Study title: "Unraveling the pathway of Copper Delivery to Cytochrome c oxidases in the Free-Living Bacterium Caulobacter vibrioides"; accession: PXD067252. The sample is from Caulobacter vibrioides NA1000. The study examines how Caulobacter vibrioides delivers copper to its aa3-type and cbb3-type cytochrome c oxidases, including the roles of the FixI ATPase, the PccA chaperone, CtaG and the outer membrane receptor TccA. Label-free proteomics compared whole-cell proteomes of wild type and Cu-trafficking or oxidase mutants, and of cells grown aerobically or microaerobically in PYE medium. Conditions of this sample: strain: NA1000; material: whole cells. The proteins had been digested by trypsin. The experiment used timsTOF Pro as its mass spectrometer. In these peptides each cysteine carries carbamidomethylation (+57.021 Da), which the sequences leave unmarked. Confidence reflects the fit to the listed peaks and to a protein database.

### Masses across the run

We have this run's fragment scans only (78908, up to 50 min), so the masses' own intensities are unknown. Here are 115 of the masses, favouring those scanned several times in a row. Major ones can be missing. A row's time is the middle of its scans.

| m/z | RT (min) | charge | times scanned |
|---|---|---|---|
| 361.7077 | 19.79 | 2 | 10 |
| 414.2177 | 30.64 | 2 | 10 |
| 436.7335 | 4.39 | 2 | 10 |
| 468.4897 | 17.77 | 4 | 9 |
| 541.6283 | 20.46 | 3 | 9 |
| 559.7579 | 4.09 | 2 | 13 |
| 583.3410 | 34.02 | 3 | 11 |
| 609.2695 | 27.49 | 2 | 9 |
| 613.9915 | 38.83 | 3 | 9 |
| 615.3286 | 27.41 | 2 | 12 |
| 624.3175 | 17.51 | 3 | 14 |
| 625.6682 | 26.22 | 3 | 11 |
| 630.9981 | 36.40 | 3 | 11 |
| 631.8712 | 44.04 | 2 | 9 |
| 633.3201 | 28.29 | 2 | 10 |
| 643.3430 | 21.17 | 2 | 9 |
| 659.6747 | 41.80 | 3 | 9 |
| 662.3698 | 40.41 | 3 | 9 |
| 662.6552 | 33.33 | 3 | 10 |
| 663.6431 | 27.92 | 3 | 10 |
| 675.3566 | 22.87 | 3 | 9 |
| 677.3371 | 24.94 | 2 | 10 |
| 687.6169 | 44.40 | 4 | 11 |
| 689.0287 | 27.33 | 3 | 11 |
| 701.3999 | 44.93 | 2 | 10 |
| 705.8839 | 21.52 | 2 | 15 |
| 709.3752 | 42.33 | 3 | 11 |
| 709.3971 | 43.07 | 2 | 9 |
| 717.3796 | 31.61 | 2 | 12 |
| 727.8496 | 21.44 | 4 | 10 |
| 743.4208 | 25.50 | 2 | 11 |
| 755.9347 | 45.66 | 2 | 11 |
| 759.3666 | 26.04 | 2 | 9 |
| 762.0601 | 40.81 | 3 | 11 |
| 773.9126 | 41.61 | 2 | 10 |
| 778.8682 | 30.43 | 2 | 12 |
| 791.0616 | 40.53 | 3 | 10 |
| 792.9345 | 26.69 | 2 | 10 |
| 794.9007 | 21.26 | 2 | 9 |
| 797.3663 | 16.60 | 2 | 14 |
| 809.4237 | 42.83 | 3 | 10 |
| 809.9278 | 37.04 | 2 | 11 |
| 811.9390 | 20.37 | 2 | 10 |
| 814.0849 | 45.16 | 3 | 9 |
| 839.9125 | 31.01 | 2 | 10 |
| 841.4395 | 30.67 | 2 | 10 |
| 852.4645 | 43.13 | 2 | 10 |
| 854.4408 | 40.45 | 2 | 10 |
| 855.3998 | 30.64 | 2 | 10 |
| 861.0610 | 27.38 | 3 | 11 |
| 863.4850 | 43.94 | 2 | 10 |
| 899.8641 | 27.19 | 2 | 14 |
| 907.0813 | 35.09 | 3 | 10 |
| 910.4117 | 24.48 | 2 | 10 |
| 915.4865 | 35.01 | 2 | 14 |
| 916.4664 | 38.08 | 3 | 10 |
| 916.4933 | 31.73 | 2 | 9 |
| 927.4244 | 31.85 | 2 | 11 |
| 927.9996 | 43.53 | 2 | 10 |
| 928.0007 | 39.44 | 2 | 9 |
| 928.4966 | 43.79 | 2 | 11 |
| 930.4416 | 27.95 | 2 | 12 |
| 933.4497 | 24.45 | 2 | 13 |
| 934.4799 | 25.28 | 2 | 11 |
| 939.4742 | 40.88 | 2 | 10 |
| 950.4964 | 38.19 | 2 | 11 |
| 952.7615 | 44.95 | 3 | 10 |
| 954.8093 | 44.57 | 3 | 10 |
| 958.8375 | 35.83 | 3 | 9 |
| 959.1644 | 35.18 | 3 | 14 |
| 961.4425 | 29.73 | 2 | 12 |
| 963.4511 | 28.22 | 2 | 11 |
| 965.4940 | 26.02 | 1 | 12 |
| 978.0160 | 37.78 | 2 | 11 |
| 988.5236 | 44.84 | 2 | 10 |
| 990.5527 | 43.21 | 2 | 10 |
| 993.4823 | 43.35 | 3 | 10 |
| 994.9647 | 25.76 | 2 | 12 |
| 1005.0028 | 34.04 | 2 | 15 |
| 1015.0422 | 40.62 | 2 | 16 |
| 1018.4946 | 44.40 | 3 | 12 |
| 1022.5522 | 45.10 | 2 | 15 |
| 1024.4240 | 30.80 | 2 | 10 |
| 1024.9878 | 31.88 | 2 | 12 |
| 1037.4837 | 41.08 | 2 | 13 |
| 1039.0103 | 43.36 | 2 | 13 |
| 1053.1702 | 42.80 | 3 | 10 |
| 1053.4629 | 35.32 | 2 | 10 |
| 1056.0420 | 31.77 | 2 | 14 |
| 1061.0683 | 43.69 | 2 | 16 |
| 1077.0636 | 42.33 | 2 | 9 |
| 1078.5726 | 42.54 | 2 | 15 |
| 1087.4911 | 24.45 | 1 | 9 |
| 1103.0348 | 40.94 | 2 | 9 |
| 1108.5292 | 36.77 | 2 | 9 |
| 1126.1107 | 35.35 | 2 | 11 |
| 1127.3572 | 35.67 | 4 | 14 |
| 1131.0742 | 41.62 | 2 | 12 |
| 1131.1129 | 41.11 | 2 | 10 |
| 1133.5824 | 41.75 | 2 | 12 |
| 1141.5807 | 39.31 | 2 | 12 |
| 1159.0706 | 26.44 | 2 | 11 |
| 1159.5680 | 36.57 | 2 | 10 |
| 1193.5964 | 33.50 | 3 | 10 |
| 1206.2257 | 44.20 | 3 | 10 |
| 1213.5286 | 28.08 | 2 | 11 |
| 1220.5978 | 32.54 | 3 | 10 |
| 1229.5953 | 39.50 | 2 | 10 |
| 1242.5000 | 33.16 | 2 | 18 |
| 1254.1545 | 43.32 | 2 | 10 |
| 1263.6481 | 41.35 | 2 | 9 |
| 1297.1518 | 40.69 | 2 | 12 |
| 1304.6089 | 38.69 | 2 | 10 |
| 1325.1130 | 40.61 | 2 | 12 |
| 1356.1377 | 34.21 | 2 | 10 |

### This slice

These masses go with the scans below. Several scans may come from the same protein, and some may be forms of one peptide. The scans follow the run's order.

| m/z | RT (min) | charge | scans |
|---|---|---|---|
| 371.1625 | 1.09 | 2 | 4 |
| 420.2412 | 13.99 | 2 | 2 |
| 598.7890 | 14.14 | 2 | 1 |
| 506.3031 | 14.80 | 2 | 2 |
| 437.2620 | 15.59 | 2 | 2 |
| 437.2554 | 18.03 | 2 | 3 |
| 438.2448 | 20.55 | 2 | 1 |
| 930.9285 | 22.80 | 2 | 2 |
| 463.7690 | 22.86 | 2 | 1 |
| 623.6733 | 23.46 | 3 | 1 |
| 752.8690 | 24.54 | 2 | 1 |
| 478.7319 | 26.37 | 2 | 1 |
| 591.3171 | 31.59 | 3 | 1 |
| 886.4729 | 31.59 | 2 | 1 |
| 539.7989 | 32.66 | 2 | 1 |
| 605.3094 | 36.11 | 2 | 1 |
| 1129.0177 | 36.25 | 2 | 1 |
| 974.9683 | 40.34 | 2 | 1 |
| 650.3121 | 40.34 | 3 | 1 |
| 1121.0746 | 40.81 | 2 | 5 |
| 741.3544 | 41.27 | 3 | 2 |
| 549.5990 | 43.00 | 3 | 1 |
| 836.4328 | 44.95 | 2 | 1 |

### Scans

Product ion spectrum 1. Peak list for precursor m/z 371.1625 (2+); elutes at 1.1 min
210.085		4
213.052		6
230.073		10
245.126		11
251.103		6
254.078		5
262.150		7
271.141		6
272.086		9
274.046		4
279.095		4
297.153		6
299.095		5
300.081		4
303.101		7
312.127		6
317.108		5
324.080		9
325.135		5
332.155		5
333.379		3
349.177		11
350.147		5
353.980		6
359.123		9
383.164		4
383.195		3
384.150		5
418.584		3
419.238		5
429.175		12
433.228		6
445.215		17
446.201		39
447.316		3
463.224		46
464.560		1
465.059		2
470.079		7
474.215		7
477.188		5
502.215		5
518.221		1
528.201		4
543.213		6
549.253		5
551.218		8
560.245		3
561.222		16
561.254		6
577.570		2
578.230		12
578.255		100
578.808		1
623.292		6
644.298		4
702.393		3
Proposed sequence: not identified

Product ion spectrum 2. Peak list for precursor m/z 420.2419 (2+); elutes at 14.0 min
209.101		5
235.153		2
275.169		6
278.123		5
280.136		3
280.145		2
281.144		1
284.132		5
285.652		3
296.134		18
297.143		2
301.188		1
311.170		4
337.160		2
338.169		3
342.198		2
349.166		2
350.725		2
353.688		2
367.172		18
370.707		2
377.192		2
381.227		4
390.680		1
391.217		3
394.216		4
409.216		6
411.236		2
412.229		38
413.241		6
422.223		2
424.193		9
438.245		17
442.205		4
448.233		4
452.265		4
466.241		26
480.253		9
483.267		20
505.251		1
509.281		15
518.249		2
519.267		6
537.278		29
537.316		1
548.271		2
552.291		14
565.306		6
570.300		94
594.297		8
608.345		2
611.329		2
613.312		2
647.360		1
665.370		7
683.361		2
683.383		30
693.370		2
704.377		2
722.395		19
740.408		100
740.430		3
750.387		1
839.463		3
Proposed sequence: VGLSAHAGK
Confidence: 99%
Explained peaks:
ion	m/z
y3 +AGK	275.169
y4 +H	412.229
y5 +A	483.267
y6 +S	570.300
y6++	285.652
y7 +L	683.383
y7++	342.198
y8 +G	740.408
y8++	370.707
b6	565.306
b8 +AG	693.370
y4-H2O	394.216
y5-NH3	466.241
y6-H2O	552.291
y7-H2O	665.370
y8-H2O	722.395
a6	537.316
p-H2O++	411.236
int(AH)	209.101
int(SAH-H2O)	278.123
int(SAH)	296.134
int(AHAG)	337.160
int(SAHA)	367.172

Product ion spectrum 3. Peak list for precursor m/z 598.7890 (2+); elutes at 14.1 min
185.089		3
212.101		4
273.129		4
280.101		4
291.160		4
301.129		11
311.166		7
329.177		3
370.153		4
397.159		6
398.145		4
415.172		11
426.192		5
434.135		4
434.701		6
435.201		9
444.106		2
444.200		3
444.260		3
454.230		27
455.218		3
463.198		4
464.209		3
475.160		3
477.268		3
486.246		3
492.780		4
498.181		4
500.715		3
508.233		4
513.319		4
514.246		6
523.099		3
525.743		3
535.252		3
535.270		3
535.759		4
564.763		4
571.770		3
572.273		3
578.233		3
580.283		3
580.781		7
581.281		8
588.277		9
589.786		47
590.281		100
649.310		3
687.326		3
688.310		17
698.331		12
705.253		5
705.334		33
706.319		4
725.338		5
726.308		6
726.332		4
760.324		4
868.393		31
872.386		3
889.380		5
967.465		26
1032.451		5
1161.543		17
Proposed sequence: QTVYNHYGSK
Confidence: 99%
Explained peaks:
ion	m/z
y4	454.230
y6 +NH	705.334
y7 +Y	868.393
y7++	434.701
y8 +V	967.465
b3 +QTV	329.177
b9++	525.743
y6-H2O	687.326
y6-NH3	688.310
y7-NH3++	426.192
b2-H2O	212.101
b3-H2O	311.166
b5-H2O	588.277
b6-H2O	725.338
b6-NH3	726.332
b7-NH3	889.380
b9-H2O	1032.451
p-H2O++	589.786
p-NH3++	590.281
int(HY)	301.129
int(YNH)	415.172
int(YNHY)	578.233

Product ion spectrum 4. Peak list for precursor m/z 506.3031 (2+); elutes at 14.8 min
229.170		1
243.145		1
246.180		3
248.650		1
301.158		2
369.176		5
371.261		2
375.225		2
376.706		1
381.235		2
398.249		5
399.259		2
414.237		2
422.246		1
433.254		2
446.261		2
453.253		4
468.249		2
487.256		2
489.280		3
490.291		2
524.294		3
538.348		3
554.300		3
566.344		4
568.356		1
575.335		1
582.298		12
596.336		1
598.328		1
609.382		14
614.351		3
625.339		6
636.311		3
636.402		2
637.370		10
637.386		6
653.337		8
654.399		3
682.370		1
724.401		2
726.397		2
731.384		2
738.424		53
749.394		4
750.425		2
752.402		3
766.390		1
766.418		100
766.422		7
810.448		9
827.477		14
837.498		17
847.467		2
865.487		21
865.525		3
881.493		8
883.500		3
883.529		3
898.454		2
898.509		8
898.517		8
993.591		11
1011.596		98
Proposed sequence: LAGRPAAEVK
Confidence: 99%
Explained peaks:
ion	m/z
y2 +VK	246.180
y3 +E	375.225
y4 +A	446.261
y6 +PA	614.351
y8 +GR	827.477
y8++	414.237
y9 +A	898.509
b4	398.249
b6 +PA	566.344
b7 +A	637.370
b8 +E	766.422
b9 +V	865.487
b9++	433.254
y6-H2O	596.336
y8-NH3	810.448
y9-NH3	881.493
b8-NH3	749.394
b9-H2O	847.467
a6	538.348
a7	609.382
a8	738.424
a9	837.498
p	1011.596
int(PAAE)	369.176
int(PAAEV)	468.249

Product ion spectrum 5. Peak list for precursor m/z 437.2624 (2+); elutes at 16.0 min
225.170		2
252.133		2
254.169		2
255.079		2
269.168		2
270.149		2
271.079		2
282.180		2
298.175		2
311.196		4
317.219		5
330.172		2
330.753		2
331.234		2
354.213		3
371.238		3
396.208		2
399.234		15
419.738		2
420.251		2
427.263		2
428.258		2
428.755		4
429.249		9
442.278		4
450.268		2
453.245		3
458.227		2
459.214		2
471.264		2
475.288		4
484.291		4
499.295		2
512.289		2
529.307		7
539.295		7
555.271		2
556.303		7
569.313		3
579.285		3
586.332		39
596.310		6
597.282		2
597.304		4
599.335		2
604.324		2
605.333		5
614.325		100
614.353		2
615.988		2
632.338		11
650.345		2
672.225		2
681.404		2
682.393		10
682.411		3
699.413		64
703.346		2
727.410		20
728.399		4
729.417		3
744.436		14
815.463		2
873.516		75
Proposed sequence: RLEASGLK
Confidence: 98%
Explained peaks:
ion	m/z
y3 +GLK	317.219
y5 +AS	475.288
y6 +E	604.324
b3 +RLE	399.234
b6 +ASG	614.325
b7 +L	727.410
b4-NH3	453.245
b5-H2O	539.295
b5-H2O++	270.149
b6-H2O	596.310
b6-NH3	597.304
a3	371.238
a6	586.332
a7	699.413
p-H2O++	428.258
p	873.516

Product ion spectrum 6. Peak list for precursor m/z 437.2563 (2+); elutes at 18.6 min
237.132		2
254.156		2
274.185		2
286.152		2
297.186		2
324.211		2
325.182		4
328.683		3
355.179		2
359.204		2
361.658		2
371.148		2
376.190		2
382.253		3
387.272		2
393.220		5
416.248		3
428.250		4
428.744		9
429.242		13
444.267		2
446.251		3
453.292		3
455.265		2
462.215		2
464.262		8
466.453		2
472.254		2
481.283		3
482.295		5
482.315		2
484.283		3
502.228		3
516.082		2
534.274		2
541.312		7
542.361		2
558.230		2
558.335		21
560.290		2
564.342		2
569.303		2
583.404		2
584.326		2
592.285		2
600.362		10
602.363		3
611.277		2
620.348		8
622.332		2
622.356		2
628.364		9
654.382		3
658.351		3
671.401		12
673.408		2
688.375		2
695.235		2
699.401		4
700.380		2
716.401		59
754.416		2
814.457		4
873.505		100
Proposed sequence: RPGVAFAR
Confidence: 90%
Explained peaks:
ion	m/z
y3 +FAR	393.220
y4 +A	464.262
y6 +GV	620.348
y7++ +P	359.204
b2 +RP	254.156
b5 +GVA	481.283
b6 +F	628.364
b7 +A	699.401
y4-H2O	446.251
y7-NH3	700.380
b2-NH3	237.132
a5	453.292
a6	600.362
p-H2O++	428.250
p-NH3++	428.744
p	873.505

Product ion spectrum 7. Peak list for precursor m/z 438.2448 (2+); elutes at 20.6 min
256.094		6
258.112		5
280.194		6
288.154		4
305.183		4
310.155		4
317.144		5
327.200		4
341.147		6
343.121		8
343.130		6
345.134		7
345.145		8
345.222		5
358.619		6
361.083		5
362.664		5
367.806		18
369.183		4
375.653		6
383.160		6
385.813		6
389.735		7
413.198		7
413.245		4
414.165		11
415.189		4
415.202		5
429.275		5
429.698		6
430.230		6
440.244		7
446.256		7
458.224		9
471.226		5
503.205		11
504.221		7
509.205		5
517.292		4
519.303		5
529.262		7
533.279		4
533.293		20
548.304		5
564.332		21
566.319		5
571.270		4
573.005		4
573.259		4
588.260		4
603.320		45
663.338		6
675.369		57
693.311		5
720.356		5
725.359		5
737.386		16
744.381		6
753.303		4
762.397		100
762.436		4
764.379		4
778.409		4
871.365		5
Proposed sequence: ISAASDALK
Confidence: 95%
Explained peaks:
ion	m/z
y4	446.256
y5 +S	533.293
y7 +AA	675.369
y8 +S	762.397
b5	430.230
y8-H2O	744.381
int(SAAS)	317.144

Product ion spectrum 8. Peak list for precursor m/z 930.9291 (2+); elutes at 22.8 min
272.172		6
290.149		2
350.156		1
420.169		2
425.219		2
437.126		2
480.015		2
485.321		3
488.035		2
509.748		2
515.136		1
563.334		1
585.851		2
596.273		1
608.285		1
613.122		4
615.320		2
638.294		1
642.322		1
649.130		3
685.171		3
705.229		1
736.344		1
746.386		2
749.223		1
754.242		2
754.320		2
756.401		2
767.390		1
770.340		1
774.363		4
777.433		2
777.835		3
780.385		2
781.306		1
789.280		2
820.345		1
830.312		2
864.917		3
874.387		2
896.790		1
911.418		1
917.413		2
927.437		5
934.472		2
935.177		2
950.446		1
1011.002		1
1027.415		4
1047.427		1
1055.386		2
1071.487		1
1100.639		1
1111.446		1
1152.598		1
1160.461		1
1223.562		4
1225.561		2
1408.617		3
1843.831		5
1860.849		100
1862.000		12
Proposed sequence: AFAYGQGPSAHCAAAEPR
Confidence: 90%
Explained peaks:
ion	m/z
y2 +PR	272.172
y7	774.363
y8 +H	911.418
y12	1223.562
y14 +GQ	1408.617
b3 +AFA	290.149
b6 +YGQ	638.294
b10	950.446
y15-NH3++	777.835
p	1860.849

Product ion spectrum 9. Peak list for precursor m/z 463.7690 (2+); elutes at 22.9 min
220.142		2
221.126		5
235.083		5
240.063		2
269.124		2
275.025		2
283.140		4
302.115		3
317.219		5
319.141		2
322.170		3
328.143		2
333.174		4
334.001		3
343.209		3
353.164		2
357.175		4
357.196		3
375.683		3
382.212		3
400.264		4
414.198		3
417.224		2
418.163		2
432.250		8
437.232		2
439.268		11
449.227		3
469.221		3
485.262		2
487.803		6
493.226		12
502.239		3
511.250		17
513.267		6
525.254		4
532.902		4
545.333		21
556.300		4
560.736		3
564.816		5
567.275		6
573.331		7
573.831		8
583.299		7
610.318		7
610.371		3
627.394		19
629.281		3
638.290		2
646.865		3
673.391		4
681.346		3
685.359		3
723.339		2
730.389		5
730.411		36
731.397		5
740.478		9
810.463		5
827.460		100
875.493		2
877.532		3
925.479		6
Proposed sequence: VPGQIDVAK
Confidence: 99%
Explained peaks:
ion	m/z
y3 +VAK	317.219
y4 +D	432.250
y5 +I	545.333
y6 +Q	673.391
y7 +G	730.411
y8 +P	827.460
b4	382.212
b6 +ID	610.318
y7-NH3++	357.196
int(PGQ)	283.140
int(QID)	357.175
int(GQID)	414.198
int(PGQID)	511.250

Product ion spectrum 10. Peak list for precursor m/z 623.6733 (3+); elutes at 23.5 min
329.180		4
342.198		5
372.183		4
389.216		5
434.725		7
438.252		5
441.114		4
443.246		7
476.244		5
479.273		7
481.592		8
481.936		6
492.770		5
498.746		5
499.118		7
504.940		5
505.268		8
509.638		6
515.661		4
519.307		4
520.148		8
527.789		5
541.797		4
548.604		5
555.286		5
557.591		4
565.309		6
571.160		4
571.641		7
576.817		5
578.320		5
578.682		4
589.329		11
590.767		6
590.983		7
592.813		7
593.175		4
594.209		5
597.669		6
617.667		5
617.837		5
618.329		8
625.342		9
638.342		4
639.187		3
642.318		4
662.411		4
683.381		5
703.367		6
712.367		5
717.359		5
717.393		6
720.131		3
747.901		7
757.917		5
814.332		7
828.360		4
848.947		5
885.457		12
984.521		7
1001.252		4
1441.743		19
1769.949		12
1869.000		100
Relative to scan 2, the neutral mass is about 1029.53 Da heavier. The peaks in common include scan 2's b6. Shifted by that mass, divided by the ion's charge: that scan's y4 to 1441.743 (y14 here), y8 to 1769.949 (y18 here), y8++ to 885.457 (y18++ here).
Proposed sequence: VGLSAHAGKYPAQLSGGQK
Confidence: 90%
Explained peaks:
ion	m/z
y4	389.216
y5 +S	476.244
y6 +L	589.329
y7 +Q	717.393
y9++ +PA	443.246
y14	1441.743
y17+++ +LSA	571.641
y18 +G	1769.949
y18++	885.457
b6	565.309
b10	984.521
b10++	492.770
b12++ +PA	576.817
y4-NH3	372.183
y9-NH3++	434.725
y14-H2O++	712.367
y15-H2O++	747.901
b7-H2O	618.329
p-H2O+++	617.667
p	1869.000
int(QLS)	329.180

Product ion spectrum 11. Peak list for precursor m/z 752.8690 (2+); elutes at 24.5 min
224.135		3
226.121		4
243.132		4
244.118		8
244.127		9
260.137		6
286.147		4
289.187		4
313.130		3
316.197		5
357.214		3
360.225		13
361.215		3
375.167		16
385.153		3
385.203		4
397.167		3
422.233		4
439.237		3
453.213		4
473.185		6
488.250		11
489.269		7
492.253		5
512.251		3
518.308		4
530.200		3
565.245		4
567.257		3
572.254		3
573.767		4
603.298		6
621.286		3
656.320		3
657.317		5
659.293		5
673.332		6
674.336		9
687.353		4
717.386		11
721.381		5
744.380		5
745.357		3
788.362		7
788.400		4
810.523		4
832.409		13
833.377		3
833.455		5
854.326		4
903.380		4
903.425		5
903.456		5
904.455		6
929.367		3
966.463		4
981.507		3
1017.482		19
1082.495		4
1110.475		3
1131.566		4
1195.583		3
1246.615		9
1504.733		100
Proposed sequence: no reliable match

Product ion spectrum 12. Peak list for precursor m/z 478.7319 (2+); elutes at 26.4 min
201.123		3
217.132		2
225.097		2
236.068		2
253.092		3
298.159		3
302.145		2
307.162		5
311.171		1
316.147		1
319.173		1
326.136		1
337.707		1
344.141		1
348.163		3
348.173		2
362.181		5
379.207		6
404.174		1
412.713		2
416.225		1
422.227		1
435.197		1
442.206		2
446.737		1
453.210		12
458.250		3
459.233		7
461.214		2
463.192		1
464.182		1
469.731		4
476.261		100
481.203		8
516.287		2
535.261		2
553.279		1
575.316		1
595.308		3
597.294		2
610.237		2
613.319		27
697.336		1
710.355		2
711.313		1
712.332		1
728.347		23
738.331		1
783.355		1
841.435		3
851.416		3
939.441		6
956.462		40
Proposed sequence: DLDHPFGR
Confidence: 99%
Explained peaks:
ion	m/z
y3 +FGR	379.207
y4 +P	476.261
y5 +H	613.319
y5++	307.162
y6 +D	728.347
y7 +L	841.435
b3 +DLD	344.141
b4 +H	481.203
y3-NH3	362.181
y4-H2O	458.250
y4-NH3	459.233
y6-NH3	711.313
b3-H2O	326.136
b4-H2O	463.192
a2	201.123
a3	316.147
a4	453.210
p-H2O++	469.731
p	956.462
int(DH-CO)	225.097
int(DH)	253.092

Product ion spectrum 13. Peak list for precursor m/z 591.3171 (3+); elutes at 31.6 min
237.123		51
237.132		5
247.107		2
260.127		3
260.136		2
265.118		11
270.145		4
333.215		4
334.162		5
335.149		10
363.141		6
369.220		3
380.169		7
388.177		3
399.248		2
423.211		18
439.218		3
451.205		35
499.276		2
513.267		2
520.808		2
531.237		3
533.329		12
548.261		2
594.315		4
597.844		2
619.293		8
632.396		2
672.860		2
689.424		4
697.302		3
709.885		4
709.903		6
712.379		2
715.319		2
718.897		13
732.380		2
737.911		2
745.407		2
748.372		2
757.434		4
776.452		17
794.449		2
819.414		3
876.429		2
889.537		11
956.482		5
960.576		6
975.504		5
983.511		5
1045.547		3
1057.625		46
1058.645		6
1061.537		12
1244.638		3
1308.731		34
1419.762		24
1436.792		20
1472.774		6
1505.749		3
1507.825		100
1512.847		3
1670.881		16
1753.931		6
Proposed sequence: TYAQGGHPALSGVSLSVK
Confidence: 99%
Explained peaks:
ion	m/z
y3 +SVK	333.215
y5 +SL	533.329
y6 +V	632.396
y7 +G	689.424
y8 +S	776.452
y9 +L	889.537
y10 +A	960.576
y11 +P	1057.625
y12++ +H	597.844
y14 +GG	1308.731
y15 +Q	1436.792
y15++	718.897
y16 +A	1507.825
y17 +Y	1670.881
b2 +TY	265.118
b7	715.319
y11-NH3++	520.808
y15-NH3	1419.762
y15-H2O++	709.885
y16-H2O++	745.407
b2-H2O	247.107
b7-H2O	697.302
a2	237.123
int(QGGH)	380.169

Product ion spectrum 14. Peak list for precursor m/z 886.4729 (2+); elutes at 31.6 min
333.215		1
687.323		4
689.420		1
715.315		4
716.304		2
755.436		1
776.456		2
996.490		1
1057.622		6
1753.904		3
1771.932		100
The same neutral mass as scan 13, in a different charge state and at about the same time. Shared peaks include scan 13's b7, y3, y7, y8 and y11.
Proposed sequence: TYAQGGHPALSGVSLSVK
Confidence: 60%
Explained peaks:
ion	m/z
y3 +SVK	333.215
y7	689.420
y8 +S	776.456
y11 +PAL	1057.622
b7	715.315
b10 +PAL	996.490
a7	687.323
p	1771.932

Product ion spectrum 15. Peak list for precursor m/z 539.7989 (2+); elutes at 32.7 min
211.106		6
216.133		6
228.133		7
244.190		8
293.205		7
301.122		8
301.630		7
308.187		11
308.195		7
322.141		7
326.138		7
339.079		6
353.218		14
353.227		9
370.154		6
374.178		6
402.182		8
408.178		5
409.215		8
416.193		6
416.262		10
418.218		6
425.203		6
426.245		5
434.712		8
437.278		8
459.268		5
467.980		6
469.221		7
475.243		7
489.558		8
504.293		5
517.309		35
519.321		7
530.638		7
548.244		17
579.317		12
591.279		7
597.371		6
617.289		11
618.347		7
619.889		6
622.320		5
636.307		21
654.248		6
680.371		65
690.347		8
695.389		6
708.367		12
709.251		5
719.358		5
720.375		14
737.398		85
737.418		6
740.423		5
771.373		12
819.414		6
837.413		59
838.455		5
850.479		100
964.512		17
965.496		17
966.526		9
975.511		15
Proposed sequence: LN(+0.98)LGYTIQR
Confidence: 90%
Other candidates: LNLGYTIQR as its M+1 isotope (prob. 5%)
A deamidated peptide is hard to tell from a heavier isotope of the unmodified one.
Explained peaks, taking the likeliest candidate:
ion	m/z
y3 +IQR	416.262
y4 +T	517.309
y5 +Y	680.371
y6 +G	737.398
y7 +L	850.479
y8 +N(+0.98)	965.496
y6-NH3	720.375
b2-H2O	211.106
int(GYT)	322.141

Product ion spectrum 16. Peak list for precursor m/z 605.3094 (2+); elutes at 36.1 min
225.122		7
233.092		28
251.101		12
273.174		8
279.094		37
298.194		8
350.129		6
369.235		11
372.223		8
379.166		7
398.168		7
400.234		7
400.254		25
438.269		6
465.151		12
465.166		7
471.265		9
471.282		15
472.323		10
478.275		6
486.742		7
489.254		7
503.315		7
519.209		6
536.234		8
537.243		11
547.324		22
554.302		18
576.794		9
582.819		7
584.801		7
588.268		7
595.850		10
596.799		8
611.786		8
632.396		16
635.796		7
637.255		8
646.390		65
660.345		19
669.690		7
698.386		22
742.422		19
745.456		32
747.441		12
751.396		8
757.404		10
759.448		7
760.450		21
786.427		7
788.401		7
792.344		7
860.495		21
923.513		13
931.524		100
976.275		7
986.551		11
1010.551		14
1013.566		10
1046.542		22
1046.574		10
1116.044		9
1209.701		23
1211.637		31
Proposed sequence: YDADVVFGPVK
Confidence: 99%
Explained peaks:
ion	m/z
y4	400.254
y5 +F	547.324
y6 +V	646.390
y7 +V	745.456
y8 +D	860.495
y9 +A	931.524
y10 +D	1046.542
b2 +YD	279.094
b3 +A	350.129
b4 +D	465.166
b7-H2O	792.344
a2	251.101
p-NH3++	596.799

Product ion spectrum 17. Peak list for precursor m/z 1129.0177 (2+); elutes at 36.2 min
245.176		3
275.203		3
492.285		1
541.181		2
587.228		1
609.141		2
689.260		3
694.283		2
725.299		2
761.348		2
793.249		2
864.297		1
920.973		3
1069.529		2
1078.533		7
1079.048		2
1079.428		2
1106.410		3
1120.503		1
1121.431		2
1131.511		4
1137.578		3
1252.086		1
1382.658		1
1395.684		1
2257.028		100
Proposed sequence: unassigned

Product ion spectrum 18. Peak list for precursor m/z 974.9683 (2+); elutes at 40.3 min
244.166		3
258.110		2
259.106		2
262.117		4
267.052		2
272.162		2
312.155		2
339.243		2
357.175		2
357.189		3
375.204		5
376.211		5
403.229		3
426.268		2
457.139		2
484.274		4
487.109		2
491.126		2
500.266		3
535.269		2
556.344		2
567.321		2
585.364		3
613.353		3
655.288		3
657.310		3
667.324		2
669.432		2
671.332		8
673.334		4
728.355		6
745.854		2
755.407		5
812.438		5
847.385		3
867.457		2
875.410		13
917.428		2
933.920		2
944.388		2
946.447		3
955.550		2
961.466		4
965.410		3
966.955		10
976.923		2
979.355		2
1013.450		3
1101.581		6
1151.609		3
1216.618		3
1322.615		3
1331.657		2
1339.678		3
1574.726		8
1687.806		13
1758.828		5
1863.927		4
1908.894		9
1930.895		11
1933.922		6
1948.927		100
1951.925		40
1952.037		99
Proposed sequence: NFIGGEDDLLFGHMGAAGK
Confidence: 99%
Explained peaks:
ion	m/z
y5	403.229
y7 +HM	671.332
y8 +G	728.355
y9 +F	875.410
y11 +LL	1101.581
y12 +D	1216.618
y13 +D	1331.657
y16 +GGE	1574.726
y17 +I	1687.806
b2 +NF	262.117
b3 +I	375.204
y13-H2O++	657.310
b3-H2O	357.189
b9-NH3	944.388
p	1948.927

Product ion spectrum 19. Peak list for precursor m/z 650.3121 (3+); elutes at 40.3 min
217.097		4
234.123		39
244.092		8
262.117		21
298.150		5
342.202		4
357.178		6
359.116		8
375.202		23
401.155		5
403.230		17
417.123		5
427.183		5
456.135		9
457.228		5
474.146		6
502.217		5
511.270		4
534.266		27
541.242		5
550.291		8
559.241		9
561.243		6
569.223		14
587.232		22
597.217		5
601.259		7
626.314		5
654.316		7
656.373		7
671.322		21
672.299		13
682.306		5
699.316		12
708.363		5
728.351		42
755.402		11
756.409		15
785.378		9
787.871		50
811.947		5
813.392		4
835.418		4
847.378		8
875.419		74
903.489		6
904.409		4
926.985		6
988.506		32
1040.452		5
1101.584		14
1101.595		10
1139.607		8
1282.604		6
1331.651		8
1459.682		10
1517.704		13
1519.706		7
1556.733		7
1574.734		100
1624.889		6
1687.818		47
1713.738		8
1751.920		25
Same neutral mass as scan 18, at another charge and at about the same time. The peaks in common include that scan's y5, y7, y8, y9, y11, y13, y16 and y17.
Proposed sequence: NFIGGEDDLLFGHMGAAGK
Confidence: 99%
Explained peaks:
ion	m/z
y5	403.230
y6 +M	534.266
y7 +H	671.322
y8 +G	728.351
y9 +F	875.419
y10 +L	988.506
y11 +L	1101.584
y13 +DD	1331.651
y15 +GE	1517.704
y16 +G	1574.734
y16++	787.871
y17 +I	1687.818
b2 +NF	262.117
b3 +I	375.202
y16-H2O	1556.733
y17-H2O++	835.418
b6-NH3	601.259
b13-H2O++	699.316
a2	234.123
int(GGE)	244.092
int(DLL)	342.202
int(IGGE)	357.178
int(GEDD)	417.123
int(DDLL)	457.228

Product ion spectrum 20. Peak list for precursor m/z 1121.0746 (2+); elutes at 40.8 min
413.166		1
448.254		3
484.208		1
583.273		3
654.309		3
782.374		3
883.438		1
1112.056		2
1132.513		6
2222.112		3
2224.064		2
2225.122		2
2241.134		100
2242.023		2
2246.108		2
Proposed sequence: no confident match

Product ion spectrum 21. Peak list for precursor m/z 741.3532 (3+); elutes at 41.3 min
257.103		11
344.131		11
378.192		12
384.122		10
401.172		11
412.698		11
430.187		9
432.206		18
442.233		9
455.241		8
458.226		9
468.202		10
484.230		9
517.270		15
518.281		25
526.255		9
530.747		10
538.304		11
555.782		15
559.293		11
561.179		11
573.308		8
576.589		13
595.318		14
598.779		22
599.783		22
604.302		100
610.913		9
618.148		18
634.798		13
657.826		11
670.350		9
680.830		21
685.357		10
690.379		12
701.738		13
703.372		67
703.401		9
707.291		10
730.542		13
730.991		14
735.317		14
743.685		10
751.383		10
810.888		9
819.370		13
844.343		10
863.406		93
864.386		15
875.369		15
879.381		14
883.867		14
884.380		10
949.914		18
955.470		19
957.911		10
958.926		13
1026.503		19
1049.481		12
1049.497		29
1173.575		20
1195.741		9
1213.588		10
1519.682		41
Proposed sequence: no peptide assigned
Seems to contain ions of: KDPTVENGLAFWCVSDNLR, 3+, precursor 741.03. Ions: b4 442.233, y4 517.270, y5 604.302, y6 703.372, y7 863.406, y8 1049.481

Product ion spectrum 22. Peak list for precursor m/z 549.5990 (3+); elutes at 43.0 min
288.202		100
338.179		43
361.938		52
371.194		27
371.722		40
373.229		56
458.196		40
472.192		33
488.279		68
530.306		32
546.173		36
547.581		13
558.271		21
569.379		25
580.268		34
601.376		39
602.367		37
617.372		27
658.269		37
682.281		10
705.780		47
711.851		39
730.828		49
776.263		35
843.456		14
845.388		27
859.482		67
Proposed sequence: MPSDATADAWLAELR
Confidence: 60%
Explained peaks:
ion	m/z
y2 +LR	288.202
y4 +AE	488.279
y5 +L	601.376

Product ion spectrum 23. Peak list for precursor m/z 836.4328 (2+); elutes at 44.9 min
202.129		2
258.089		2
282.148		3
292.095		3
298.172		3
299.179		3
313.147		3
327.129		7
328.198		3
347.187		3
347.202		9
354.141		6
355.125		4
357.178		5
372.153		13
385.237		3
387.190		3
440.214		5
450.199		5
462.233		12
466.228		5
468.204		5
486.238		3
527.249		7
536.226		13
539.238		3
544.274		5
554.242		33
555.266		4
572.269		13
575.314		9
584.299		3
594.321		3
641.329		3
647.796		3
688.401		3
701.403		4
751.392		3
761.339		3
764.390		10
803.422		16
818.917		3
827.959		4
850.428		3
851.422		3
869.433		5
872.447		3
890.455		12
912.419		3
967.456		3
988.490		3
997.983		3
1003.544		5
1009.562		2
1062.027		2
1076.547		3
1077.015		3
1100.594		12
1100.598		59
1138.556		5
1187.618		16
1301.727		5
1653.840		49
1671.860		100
Proposed sequence: QGGELSPLSDILDATR
Confidence: 99%
Explained peaks:
ion	m/z
y3 +ATR	347.202
y4 +D	462.233
y5 +L	575.314
y6 +I	688.401
y7 +D	803.422
y8 +S	890.455
y9 +L	1003.544
y10 +P	1100.594
y11 +S	1187.618
y11++	594.321
b4	372.153
b6 +LS	572.269
b9 +PLS	869.433
y8-H2O	872.447
b4-H2O	354.141
b4-NH3	355.125
b5-NH3	468.204
b8-H2O	764.390
b9-H2O	851.422
a6	544.274
p	1671.860
int(GGEL)	357.178
int(GELS)	387.190

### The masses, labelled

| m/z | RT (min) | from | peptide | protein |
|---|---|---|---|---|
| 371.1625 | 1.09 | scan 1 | not assigned | - |
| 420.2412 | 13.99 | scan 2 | VGLSAHAGK | metN |
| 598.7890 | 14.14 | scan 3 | QTVYNHYGSK | TetR-family transcriptional regulator (A0A0H3CE71) |
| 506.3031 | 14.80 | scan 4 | LAGRPAAEVK | metN |
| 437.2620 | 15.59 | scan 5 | RLEASGLK | nadE |
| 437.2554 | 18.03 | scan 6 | RPGVAFAR | hfsL |
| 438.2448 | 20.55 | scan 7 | ISAASDALK | MerR-family transcriptional regulator (A0A0H3CAT0) |
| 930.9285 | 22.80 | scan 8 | AFAYGQGPSAHCAAAEPR | hfsL |
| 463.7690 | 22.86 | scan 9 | VPGQIDVAK | TetR-family transcriptional regulator (A0A0H3CE71) |
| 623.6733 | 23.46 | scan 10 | VGLSAHAGKYPAQLSGGQK | metN |
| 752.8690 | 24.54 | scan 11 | not assigned | - |
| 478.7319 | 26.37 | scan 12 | DLDHPFGR | nadE |
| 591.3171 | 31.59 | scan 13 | TYAQGGHPALSGVSLSVK | metN |
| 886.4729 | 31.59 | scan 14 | TYAQGGHPALSGVSLSVK (uncertain) | metN, if the peptide is right |
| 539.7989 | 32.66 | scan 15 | LN(+0.98)LGYTIQR | hfsL |
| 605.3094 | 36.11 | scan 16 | YDADVVFGPVK | hfsL |
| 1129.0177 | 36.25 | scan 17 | not assigned | - |
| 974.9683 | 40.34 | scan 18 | NFIGGEDDLLFGHMGAAGK | hfsL |
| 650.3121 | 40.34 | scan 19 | NFIGGEDDLLFGHMGAAGK | hfsL |
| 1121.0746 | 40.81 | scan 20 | not assigned | - |
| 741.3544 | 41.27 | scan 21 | not assigned | - |
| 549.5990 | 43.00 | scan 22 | MPSDATADAWLAELR (uncertain) | nadE, if the peptide is right |
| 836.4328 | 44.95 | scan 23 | QGGELSPLSDILDATR | MerR-family transcriptional regulator (A0A0H3CAT0) |

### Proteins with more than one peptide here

- Scans 2, 4, 10 and 13: 4 peptides of Methionine import ATP-binding protein MetN (metN, Q9A502). These scans cover residues 10-27, 107-116 and 126-144 of its 332 residues. Scan 14 may belong here too.
- Scans 3 and 9: 2 peptides of TetR-family transcriptional regulator (CCNA_03832, A0A0H3CE71). These scans cover residues 4-12 and 45-54 of its 202 residues.
- Scans 5 and 12: 2 peptides of Glutamine-dependent NAD(+) synthetase (nadE, A0A0H3CE54). These scans cover residues 357-364 and 441-448 of its 678 residues. Scan 22 may belong here too.
- Scans 6, 8, 15, 16, 18 and 19: 5 peptides of Holdfast glycosyl transferase family 2 protein HfsL (hfsL, A0A0H3C8V6). These scans cover residues 70-77, 113-123, 180-198 and 217-243 of its 306 residues.
- Scans 7 and 23: 2 peptides of MerR-family transcriptional regulator (CCNA_02822, A0A0H3CAT0). These scans cover residues 115-123 and 161-176 of its 284 residues.